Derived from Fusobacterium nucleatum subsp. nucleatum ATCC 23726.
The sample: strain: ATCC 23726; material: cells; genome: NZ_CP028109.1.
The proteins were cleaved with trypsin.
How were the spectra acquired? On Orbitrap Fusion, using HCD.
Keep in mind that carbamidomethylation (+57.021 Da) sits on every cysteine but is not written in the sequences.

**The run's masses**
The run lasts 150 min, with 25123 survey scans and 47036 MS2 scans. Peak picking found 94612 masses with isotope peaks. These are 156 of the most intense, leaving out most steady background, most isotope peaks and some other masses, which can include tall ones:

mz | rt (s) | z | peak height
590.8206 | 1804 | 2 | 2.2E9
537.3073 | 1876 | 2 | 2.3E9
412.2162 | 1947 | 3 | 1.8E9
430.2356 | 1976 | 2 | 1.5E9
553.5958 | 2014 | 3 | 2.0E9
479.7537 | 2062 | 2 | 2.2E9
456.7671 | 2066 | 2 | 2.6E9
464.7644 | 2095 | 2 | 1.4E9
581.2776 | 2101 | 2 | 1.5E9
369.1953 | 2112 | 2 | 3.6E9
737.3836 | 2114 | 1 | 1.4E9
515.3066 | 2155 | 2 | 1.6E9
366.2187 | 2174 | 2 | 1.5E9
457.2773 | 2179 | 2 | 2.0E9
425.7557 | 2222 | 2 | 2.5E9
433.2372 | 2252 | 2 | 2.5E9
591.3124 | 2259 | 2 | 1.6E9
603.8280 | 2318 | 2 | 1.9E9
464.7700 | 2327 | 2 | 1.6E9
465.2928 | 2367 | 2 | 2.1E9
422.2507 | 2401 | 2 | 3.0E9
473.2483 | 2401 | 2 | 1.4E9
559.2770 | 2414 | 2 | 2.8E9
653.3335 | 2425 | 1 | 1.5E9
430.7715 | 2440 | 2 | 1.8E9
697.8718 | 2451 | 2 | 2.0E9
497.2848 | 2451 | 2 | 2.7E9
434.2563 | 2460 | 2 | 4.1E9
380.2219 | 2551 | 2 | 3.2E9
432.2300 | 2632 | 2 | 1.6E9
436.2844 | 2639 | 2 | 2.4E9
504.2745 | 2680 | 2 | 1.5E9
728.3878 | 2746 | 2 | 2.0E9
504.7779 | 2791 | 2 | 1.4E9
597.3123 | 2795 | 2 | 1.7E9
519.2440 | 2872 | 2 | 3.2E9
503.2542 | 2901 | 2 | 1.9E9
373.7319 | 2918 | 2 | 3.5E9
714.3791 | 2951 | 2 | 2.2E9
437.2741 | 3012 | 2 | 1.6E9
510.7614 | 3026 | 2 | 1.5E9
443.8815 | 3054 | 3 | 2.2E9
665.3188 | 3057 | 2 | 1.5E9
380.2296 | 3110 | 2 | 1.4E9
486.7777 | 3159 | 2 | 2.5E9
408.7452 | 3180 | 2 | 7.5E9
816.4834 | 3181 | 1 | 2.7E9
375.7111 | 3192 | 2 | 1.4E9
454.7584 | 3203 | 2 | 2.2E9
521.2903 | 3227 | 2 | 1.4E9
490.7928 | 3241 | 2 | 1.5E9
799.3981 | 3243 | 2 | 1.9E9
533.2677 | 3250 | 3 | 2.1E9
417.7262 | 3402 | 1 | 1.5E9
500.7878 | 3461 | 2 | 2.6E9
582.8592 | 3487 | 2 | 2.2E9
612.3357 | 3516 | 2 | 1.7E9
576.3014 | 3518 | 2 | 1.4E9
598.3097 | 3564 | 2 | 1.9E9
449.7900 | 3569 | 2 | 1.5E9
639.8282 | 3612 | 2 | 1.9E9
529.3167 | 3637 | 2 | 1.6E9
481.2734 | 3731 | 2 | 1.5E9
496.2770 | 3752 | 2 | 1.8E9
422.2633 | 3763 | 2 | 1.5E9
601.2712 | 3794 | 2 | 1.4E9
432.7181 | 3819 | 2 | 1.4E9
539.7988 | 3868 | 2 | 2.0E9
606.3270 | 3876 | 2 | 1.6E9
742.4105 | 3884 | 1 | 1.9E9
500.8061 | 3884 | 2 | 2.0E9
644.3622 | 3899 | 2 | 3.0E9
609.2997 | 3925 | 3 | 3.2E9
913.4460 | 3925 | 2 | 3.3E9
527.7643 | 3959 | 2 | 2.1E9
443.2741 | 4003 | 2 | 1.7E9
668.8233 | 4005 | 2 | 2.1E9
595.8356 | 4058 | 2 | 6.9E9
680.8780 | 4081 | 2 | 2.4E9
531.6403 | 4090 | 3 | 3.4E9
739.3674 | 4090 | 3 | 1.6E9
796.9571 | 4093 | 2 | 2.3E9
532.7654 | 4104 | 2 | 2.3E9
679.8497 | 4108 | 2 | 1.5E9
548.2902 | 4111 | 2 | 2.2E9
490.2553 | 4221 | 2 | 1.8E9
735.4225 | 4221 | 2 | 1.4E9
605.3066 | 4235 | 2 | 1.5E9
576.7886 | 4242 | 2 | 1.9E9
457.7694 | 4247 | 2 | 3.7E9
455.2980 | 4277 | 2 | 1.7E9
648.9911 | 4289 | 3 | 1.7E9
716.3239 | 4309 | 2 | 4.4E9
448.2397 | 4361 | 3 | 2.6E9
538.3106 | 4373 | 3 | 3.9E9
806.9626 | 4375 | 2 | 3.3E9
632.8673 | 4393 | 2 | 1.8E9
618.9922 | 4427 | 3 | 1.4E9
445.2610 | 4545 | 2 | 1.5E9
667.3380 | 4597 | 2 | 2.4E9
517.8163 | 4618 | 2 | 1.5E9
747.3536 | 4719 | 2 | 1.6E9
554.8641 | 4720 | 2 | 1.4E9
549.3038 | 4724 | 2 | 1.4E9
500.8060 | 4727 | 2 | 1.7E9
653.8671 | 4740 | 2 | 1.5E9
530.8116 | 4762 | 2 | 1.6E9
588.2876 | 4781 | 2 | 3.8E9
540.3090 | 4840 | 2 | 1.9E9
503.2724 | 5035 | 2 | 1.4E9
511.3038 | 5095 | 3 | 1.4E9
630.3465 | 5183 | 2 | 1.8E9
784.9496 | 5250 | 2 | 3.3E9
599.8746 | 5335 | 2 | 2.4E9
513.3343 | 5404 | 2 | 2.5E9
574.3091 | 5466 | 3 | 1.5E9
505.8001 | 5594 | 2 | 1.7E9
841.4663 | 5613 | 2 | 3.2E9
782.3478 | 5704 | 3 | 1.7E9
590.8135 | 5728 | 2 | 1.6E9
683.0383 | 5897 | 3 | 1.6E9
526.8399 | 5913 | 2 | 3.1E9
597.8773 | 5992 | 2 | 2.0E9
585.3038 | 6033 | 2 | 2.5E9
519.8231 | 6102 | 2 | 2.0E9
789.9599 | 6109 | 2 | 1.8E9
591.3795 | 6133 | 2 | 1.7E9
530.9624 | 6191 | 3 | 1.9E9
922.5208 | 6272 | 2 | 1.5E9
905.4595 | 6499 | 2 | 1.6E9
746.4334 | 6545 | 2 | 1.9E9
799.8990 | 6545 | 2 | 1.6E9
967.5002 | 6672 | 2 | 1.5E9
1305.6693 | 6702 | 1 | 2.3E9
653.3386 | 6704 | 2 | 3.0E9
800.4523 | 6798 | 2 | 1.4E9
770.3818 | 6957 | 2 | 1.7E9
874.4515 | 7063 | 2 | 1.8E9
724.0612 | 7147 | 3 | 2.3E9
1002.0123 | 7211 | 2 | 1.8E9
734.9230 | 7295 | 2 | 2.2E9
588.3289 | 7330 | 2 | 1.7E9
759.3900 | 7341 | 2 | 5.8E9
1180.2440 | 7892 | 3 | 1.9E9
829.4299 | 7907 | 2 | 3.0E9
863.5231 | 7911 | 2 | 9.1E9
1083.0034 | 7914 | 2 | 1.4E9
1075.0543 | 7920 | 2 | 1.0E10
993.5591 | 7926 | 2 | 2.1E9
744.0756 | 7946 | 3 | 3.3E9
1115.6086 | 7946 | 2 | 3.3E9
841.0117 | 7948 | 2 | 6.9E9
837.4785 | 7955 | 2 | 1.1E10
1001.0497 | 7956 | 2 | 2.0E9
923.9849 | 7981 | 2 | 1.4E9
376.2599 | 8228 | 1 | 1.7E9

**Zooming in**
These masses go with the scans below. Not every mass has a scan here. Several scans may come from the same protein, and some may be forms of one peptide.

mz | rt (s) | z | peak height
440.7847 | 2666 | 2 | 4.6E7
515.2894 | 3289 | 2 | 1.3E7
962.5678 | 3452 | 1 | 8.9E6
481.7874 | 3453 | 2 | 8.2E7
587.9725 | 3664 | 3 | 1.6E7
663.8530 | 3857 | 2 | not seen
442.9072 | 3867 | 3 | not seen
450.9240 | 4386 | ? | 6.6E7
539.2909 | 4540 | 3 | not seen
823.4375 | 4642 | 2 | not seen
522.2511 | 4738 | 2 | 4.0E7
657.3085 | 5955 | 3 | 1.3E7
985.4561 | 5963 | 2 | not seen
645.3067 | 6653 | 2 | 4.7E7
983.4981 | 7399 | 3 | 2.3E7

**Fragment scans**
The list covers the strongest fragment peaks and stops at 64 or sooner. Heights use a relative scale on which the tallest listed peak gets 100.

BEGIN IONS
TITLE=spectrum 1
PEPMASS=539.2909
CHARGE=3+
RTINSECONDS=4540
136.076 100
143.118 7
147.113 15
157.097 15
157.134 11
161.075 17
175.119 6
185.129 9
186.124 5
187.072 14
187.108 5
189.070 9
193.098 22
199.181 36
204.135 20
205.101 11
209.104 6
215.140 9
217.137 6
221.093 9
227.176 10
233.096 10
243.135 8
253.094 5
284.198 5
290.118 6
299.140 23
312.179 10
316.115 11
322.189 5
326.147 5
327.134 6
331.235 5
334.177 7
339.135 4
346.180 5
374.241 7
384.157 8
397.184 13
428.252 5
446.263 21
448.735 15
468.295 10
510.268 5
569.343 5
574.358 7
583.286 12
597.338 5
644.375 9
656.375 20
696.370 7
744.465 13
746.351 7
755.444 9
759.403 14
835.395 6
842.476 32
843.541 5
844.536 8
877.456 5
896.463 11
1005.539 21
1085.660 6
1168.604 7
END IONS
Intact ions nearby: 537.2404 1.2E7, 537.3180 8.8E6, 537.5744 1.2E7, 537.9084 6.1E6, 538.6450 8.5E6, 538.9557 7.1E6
Candidates, best first:
1) ILGYYYSVSTHAIK as its M+1 isotope (confidence 99%)
Peak assignments:
imm Y: 136.076
y1: 147.113
a2: 199.181
b2: 227.176
b3: 284.198
internal-HAI: 322.189
internal-STH: 326.147
y3: 331.235
internal-LGY: 334.177
internal-GYY: 384.157
internal-STHA: 397.184
y4: 468.295
y5: 569.343
y6: 656.375
y7: 755.444
y8: 842.476
y9: 1005.539
y10: 1168.604

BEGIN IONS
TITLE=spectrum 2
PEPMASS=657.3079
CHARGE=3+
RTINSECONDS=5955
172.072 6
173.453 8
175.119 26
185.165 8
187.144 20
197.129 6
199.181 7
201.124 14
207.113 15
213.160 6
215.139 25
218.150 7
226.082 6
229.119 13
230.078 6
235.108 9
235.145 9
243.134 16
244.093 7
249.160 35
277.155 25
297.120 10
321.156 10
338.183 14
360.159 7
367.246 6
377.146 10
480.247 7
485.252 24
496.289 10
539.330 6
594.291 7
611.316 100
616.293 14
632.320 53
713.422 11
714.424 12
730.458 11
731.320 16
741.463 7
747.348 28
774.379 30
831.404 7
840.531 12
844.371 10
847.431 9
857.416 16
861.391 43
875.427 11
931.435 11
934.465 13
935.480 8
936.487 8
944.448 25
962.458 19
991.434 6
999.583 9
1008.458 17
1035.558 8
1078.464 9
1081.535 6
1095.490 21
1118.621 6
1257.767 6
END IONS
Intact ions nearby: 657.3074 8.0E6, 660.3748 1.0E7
Candidates, best first:
1) RPIEDYTSFNDFFYR (confidence 99%)
Peak assignments:
y1: 175.119
internal-SF-CO: 207.113
internal-IE-CO: 215.139
internal-ND: 230.078
internal-SF: 235.108
internal-IE: 243.134
y2-NH3: 321.156
y2: 338.183
b3: 367.246
internal-FND: 377.146
y3: 485.252
b4: 496.289
b5-NH3: 594.291
b5: 611.316
y4: 632.320
y5: 747.348
b6: 774.379
y6-NH3: 844.371
a7: 847.431
b7-H2O: 857.416
y6: 861.391
b7: 875.427
a8: 934.465
b8-H2O: 944.448
b8: 962.458
y7-NH3: 991.434
y7: 1008.458
y8-NH3: 1078.464
y8: 1095.490

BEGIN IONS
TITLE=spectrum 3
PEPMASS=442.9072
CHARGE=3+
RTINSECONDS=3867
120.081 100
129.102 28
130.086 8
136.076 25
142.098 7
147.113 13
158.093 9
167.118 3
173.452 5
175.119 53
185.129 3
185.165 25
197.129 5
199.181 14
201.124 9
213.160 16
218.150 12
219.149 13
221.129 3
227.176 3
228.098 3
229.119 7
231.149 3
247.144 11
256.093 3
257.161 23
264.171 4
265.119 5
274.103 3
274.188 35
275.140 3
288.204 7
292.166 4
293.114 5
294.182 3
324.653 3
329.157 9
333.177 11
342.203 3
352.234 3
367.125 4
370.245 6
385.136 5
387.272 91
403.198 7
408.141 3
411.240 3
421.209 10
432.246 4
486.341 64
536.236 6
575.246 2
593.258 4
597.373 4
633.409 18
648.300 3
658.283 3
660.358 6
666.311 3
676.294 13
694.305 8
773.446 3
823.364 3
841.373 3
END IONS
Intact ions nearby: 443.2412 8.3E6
Candidates, best first:
1) KYEDGTFVIVR (confidence 99%)
Peak assignments:
imm F: 120.081
imm Y: 136.076
y1-NH3: 158.093
y1: 175.119
internal-VI-CO: 185.165
internal-VI: 213.160
internal-FV-CO: 219.149
internal-FV: 247.144
internal-DGT-H2O: 256.093
y2-NH3: 257.161
a2: 264.171
internal-YE-CO: 265.119
internal-DGT: 274.103
y2: 274.188
b2-NH3: 275.140
b2: 292.166
internal-YE: 293.114
y3-NH3: 370.245
y3: 387.272
b3-H2O: 403.198
internal-YED: 408.141
b3: 421.209
y4: 486.341
b4: 536.236
b5-H2O: 575.246
b5: 593.258
y5: 633.409
a6: 666.311
b6-H2O: 676.294
b6: 694.305
b7-H2O: 823.364
b7: 841.373

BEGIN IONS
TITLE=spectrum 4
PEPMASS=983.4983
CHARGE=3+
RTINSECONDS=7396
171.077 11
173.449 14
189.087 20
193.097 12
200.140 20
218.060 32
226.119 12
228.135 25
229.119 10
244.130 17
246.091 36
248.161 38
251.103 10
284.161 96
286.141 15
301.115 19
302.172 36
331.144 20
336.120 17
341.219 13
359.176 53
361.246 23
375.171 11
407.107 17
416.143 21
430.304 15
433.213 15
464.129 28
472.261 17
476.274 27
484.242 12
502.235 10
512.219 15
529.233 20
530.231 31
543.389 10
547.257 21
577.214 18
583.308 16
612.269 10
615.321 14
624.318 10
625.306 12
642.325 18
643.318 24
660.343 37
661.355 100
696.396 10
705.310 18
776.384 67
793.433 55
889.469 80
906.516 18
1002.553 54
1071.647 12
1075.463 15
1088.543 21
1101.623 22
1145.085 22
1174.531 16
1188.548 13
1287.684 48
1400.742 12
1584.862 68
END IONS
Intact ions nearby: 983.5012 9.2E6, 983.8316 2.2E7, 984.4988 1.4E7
Candidates, best first:
1) STIMNIIGCMDKPSIGEVILDGQDITK (confidence 99%)
Peak assignments:
b2-H2O: 171.077
b2: 189.087
internal-NI-CO: 200.140
internal-GC: 218.060
internal-NI: 228.135
internal-EV: 229.119
internal-DK: 244.130
internal-MN: 246.091
y2: 248.161
b3-H2O: 284.161
internal-DGQ: 301.115
b3: 302.172
internal-IGC: 331.144
internal-NII: 341.219
internal-IMN: 359.176
y3: 361.246
internal-MDK: 375.171
internal-CMD: 407.107
internal-DGQD: 416.143
b4: 433.213
internal-GCMD: 464.129
internal-IMNI: 472.261
y4: 476.274
internal-PSIGE: 484.242
b5-NH3: 530.231
b5: 547.257
internal-PSIGEV: 583.308
b6-H2O: 642.325
b6-NH3: 643.318
b6: 660.343
y6: 661.355
y7: 776.384
y8: 889.469
y9: 1002.553
y20^2: 1088.543
y10: 1101.623
y21^2: 1145.085
y12: 1287.684
y15: 1584.862
Likely interfering peptide: DGISYEDLTQEGIIGLIK/2 at m/z 982.51, with b3 286.141, y4 430.304, y5 543.389, y10 1071.647

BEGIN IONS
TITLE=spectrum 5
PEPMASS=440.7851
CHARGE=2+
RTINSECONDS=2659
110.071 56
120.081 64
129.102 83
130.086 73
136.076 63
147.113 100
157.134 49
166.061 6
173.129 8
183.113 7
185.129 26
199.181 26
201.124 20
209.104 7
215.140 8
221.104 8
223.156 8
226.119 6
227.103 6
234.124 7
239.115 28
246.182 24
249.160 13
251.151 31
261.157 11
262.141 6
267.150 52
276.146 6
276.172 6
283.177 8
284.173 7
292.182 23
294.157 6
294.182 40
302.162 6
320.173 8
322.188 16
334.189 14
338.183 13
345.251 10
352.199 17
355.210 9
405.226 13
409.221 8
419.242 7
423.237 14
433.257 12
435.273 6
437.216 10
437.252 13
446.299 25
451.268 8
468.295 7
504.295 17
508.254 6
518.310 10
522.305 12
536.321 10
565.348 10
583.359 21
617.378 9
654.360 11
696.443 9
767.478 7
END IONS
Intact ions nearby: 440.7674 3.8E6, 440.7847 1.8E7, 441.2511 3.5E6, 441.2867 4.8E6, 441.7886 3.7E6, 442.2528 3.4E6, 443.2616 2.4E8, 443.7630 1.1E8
Candidates, best first:
1) LALHTVVK (confidence 99%)
Peak assignments:
imm H: 110.071
y1-H2O: 129.102
y1-NH3: 130.086
y1: 147.113
a2: 157.134
b2: 185.129
y4-NH3^2: 215.140
y2: 246.182
y5-H2O^2: 283.177
y5^2: 292.182
internal-HTV-H2O: 320.173
internal-ALH: 322.188
internal-LHT-H2O: 334.189
internal-HTV: 338.183
y3: 345.251
internal-LHT: 352.199
internal-ALHT: 423.237
b4: 435.273
internal-HTVV: 437.252
y4: 446.299
internal-LHTV: 451.268
b5-H2O: 518.310
b5: 536.321
y5-H2O: 565.348
y5: 583.359
b6-H2O: 617.378
y6: 696.443
y7: 767.478

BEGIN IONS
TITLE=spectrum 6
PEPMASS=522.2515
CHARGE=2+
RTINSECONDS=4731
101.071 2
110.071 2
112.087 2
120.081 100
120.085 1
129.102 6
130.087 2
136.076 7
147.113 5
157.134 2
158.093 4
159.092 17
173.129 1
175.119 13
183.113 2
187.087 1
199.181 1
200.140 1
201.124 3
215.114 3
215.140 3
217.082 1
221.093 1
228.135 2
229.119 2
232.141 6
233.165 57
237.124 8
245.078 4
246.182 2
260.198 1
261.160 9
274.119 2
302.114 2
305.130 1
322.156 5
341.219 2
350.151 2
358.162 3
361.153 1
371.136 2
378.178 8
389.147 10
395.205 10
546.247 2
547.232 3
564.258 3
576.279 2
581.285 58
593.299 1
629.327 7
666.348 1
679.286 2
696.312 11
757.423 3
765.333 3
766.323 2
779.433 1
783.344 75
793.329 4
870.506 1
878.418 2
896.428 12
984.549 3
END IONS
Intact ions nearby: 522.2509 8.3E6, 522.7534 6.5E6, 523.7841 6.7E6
Candidates, best first:
1) FLSDWYGR (confidence 99%)
Peak assignments:
imm R-NH3: 112.087
imm F: 120.081
imm Y: 136.076
y1-NH3: 158.093
imm W: 159.092
internal-LS-CO: 173.129
y1: 175.119
internal-LS-H2O: 183.113
internal-LS: 201.124
y2-NH3: 215.114
internal-YG: 221.093
y2: 232.141
a2: 233.165
b2: 261.160
internal-DW-CO: 274.119
internal-DW: 302.114
internal-WY-CO: 322.156
internal-WY: 350.151
internal-SDW-H2O: 371.136
y3-NH3: 378.178
internal-SDW: 389.147
y3: 395.205
y4-NH3: 564.258
y4: 581.285
y5-NH3: 679.286
y5: 696.312
y6-H2O: 765.333
y6-NH3: 766.323
y6: 783.344
y7-H2O: 878.418
y7: 896.428

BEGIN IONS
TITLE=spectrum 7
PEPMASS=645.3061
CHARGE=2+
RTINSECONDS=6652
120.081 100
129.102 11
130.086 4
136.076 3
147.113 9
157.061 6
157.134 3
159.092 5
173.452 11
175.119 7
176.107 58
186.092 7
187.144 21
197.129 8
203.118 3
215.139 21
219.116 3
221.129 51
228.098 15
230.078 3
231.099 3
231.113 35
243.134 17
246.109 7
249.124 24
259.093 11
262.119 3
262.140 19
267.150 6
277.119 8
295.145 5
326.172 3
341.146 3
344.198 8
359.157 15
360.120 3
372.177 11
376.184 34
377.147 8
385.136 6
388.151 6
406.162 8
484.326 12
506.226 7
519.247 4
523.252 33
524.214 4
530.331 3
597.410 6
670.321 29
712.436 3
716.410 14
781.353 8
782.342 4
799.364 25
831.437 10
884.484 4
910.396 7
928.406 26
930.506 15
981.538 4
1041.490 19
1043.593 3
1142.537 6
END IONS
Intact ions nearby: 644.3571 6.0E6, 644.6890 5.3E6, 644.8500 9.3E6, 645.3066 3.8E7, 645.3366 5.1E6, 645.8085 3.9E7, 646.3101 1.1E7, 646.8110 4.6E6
Candidates, best first:
1) FTLEEFFNDK (confidence 99%)
Peak assignments:
imm F: 120.081
y1-H2O: 129.102
y1-NH3: 130.086
y1: 147.113
internal-TL-CO: 187.144
internal-TL-H2O: 197.129
internal-TL: 215.139
a2: 221.129
internal-ND: 230.078
internal-EE-CO: 231.099
b2-H2O: 231.113
b2: 249.124
internal-EE: 259.093
internal-FN: 262.119
y2: 262.140
internal-FF-CO: 267.150
internal-EF: 277.119
internal-FF: 295.145
b3-H2O: 344.198
y3-NH3: 359.157
internal-LEE: 372.177
y3: 376.184
internal-FND: 377.147
internal-EEF-H2O: 388.151
internal-EEF: 406.162
y4-NH3: 506.226
internal-LEEF: 519.247
y4: 523.252
internal-FFND: 524.214
y5: 670.321
y6-H2O: 781.353
y6-NH3: 782.342
y6: 799.364
y7-H2O: 910.396
y7: 928.406
y8: 1041.490
y9: 1142.537
Likely interfering peptide: ELLTEYGFPGDDIPVIR/3 at m/z 645.34, with y1 175.119, b2 243.134, y4 484.326, y5 597.410, y6 712.436, y8 884.484, y9 981.538

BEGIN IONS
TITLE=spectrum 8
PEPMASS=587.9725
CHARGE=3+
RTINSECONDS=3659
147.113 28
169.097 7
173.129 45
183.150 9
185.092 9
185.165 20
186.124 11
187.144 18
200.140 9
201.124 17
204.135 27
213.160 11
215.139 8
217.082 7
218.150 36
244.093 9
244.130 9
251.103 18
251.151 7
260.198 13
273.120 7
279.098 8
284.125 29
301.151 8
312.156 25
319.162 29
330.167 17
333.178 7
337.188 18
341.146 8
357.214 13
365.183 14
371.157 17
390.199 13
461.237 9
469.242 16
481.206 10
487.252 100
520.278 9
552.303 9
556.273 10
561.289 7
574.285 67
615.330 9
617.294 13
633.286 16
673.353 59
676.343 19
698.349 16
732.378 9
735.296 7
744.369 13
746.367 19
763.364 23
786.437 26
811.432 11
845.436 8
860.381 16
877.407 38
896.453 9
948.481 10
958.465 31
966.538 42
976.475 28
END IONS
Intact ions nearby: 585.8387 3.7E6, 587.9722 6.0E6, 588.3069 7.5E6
Candidates, best first:
1) KIDYNENVIVSPADGK (confidence 99%)
Peak assignments:
y1: 147.113
internal-PA: 169.097
internal-SP: 185.092
internal-VI-CO: 185.165
y2-H2O: 186.124
y2: 204.135
internal-VI: 213.160
internal-NE: 244.093
y5^2: 244.130
internal-DY-CO: 251.103
internal-DY: 279.098
internal-PAD: 284.125
y3-H2O: 301.151
y3: 319.162
internal-PADG: 341.146
b3: 357.214
internal-SPAD: 371.157
y4: 390.199
y5-H2O: 469.242
y5: 487.252
b4: 520.278
y6-H2O: 556.273
y6: 574.285
b5-NH3: 617.294
y7: 673.353
b6: 763.364
y8: 786.437
b7-NH3: 860.381
b7: 877.407
a8: 948.481
b8-H2O: 958.465
b8: 976.475

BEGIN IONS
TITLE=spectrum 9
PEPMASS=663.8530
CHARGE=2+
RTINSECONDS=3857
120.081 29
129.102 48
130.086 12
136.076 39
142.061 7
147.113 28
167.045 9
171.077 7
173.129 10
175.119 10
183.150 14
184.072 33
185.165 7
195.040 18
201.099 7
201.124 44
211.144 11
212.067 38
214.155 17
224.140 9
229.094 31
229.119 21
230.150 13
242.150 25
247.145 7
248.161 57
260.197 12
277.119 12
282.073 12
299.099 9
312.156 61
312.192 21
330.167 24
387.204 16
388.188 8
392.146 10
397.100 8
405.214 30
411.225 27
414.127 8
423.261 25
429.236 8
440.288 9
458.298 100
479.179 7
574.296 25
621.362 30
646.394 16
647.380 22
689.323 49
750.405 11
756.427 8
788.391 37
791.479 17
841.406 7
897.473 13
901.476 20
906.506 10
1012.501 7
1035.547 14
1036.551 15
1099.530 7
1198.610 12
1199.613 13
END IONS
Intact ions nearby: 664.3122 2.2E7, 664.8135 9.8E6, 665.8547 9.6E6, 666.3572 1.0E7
Candidates, best first:
1) KYEDGTFVIVR (confidence 90%)
Peak assignments:
imm F: 120.081
imm Y: 136.076
y1: 175.119
y7: 791.479
y8: 906.506
y9: 1035.547
y9 iso1: 1036.551
y10: 1198.610
y10 iso1: 1199.613
Likely interfering peptide: NNSDFEYPITK/2 at m/z 664.31, with y1 147.113, b2 229.094, y2 248.161, y4 458.298, y5 621.362, y6 750.405, y7 897.473, y8 1012.501, y9 1099.530

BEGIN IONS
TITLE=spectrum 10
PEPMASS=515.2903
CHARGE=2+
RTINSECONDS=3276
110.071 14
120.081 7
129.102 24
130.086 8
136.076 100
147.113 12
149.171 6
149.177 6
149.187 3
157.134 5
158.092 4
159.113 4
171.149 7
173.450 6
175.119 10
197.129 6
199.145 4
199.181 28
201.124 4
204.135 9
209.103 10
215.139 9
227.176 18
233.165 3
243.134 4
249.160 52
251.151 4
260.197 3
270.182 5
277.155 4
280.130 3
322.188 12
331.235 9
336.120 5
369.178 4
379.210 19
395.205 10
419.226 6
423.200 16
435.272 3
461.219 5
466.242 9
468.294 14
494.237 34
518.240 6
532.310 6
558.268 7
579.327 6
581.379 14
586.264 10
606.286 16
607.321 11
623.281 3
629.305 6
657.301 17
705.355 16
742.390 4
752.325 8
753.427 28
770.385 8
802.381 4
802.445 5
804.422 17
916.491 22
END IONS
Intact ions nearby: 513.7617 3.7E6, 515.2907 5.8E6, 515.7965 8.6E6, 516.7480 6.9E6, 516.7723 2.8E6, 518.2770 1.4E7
Candidates, best first:
1) IYGDLHALK (confidence 99%)
Peak assignments:
imm H: 110.071
y1-H2O: 129.102
y1-NH3: 130.086
imm Y: 136.076
y1: 147.113
a2: 249.160
y2: 260.197
b2: 277.155
internal-LHA: 322.188
y3: 331.235
internal-YGD: 336.120
internal-GDLH: 423.200
internal-LHAL: 435.272
y4: 468.294
y5: 581.379
a7: 742.390
y7: 753.427
b7: 770.385
y8: 916.491

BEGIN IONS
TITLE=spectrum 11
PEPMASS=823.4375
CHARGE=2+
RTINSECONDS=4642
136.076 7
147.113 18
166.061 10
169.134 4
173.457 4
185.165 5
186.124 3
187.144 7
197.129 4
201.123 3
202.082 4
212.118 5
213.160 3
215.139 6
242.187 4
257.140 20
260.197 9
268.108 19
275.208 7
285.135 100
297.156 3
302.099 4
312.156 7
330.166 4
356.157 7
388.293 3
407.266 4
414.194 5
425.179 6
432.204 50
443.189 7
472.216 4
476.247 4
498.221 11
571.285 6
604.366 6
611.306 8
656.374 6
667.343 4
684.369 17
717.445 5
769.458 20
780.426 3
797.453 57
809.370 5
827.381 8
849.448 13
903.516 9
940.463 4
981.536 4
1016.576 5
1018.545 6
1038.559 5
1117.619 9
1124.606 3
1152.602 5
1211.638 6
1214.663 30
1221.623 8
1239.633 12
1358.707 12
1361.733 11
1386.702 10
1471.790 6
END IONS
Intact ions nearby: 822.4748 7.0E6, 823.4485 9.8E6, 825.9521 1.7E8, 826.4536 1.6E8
Candidates, best first:
1) FHFPVDGEISEIKK (confidence 99%)
Peak assignments:
y1: 147.113
internal-PV-CO: 169.134
internal-PV: 197.129
internal-IS: 201.123
internal-IK: 242.187
a2: 257.140
y2: 275.208
b2: 285.135
internal-DGE: 302.099
internal-PVD: 312.156
internal-EIS: 330.166
y3: 388.293
b3-H2O: 414.194
b3: 432.204
internal-PVDGE: 498.221
y5: 604.366
internal-PVDGEI: 611.306
y6: 717.445
y8: 903.516
y9: 1018.545
y10: 1117.619
y11: 1214.663
y12: 1361.733

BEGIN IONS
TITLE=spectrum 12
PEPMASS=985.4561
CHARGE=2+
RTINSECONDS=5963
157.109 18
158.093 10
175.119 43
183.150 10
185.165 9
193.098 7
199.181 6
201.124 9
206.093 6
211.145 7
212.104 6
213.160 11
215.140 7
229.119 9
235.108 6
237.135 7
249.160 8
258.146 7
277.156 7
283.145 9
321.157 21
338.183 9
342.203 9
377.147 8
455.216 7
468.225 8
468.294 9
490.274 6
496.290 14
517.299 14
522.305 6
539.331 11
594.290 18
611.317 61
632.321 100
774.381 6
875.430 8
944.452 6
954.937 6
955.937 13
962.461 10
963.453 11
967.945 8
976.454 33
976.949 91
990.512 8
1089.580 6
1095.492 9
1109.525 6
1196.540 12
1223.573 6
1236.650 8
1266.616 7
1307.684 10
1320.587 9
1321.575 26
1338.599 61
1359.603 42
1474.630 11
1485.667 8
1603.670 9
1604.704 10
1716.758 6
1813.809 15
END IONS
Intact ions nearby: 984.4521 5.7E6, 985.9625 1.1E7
The same neutral mass as scan 2, at another charge and at about the same time. Shared peaks include scan 2's b5, b6, b7, b8, y1, y2, y4 and y8.
Candidates, best first:
1) RPIEDYTSFNDFFYR (confidence 99%)
Peak assignments:
y1-H2O: 157.109
y1-NH3: 158.093
y1: 175.119
internal-PI-CO: 183.150
internal-PI: 211.145
internal-SF: 235.108
b2-NH3: 237.135
y2-NH3: 321.157
y2: 338.183
internal-FND: 377.147
internal-PIED: 455.216
y3-NH3: 468.225
a4: 468.294
b4: 496.290
b5-NH3: 594.290
b5: 611.317
y4: 632.321
b6: 774.381
b7: 875.430
b8-H2O: 944.452
b8: 962.461
parent-H2O^2: 976.454
parent-NH3^2: 976.949
y8: 1095.492
b9: 1109.525
y9: 1196.540
b10: 1223.573
b11-H2O: 1320.587
b11-NH3: 1321.575
b11: 1338.599
y10: 1359.603
y11: 1474.630
b12: 1485.667
y12: 1603.670
y13: 1716.758
y14: 1813.809
Likely interfering peptide: GYDSAGIAFVTDSGIQIEK/2 at m/z 986.00, with y4 517.299, y9 990.512, y10 1089.580, y11 1236.650, y12 1307.684

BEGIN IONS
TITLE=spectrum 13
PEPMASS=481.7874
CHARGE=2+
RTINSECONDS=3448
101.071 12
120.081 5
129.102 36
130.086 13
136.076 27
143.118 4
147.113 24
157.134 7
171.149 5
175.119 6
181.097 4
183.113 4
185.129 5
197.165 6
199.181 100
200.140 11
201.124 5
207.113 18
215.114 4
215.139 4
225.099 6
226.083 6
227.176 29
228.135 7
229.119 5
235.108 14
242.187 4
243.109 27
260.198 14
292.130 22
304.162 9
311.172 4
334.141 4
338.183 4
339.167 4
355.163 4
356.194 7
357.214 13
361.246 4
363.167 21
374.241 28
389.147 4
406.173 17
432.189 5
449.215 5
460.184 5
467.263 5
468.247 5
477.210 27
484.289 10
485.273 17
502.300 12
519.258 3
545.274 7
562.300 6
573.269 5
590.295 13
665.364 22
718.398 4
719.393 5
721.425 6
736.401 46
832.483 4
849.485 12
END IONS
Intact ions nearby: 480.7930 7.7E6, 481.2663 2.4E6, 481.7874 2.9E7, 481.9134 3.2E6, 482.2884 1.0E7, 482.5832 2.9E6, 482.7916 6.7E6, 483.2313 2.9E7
Candidates, best first:
1) ILAYQNIK (confidence 99%)
Peak assignments:
imm Q: 101.071
y1-H2O: 129.102
y1-NH3: 130.086
imm Y: 136.076
y1: 147.113
internal-LA-CO: 157.134
internal-LA: 185.129
a2: 199.181
internal-NI-CO: 200.140
internal-AY-CO: 207.113
internal-QN-CO: 215.114
b2: 227.176
internal-NI: 228.135
internal-AY: 235.108
y2-H2O: 242.187
internal-QN: 243.109
y2: 260.198
internal-YQ: 292.130
internal-QNI: 356.194
y3-NH3: 357.214
internal-AYQ: 363.167
y3: 374.241
internal-YQN: 406.173
internal-AYQN: 477.210
y4-H2O: 484.289
y4-NH3: 485.273
y4: 502.300
internal-YQNI: 519.258
y5: 665.364
y6: 736.401
y7: 849.485

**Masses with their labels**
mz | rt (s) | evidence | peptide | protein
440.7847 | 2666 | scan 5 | LALHTVVK | a variant or close relative of psd
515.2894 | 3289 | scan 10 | IYGDLHALK | macB
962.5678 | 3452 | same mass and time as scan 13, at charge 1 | ILAYQNIK | psd
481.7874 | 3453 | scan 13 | ILAYQNIK | psd
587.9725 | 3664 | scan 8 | KIDYNENVIVSPADGK | psd
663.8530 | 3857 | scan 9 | KYEDGTFVIVR | psd
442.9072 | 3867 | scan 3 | KYEDGTFVIVR | psd
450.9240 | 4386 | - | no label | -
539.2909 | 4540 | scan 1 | ILGYYYSVSTHAIK as its M+1 isotope | psd
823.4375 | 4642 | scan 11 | FHFPVDGEISEIKK | psd
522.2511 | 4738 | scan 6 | FLSDWYGR | psd
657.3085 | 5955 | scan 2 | RPIEDYTSFNDFFYR | a variant or close relative of psd
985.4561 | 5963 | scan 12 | RPIEDYTSFNDFFYR | a variant or close relative of psd
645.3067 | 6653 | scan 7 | FTLEEFFNDK | psd
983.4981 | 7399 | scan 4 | STIMNIIGCMDKPSIGEVILDGQDITK | macB

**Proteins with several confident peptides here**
- Scans 1, 2, 3, 5, 6, 7, 8, 9, 11, 12 and 13: 9 peptides of Phosphatidylserine decarboxylase proenzyme (psd, Q8RGF2) or of its close relatives.
- Scans 4 and 10: 2 peptides of ABC transporter, ATP-binding protein (macB, D5RCB2). These scans cover residues 16-24 and 47-73 of its 224 residues.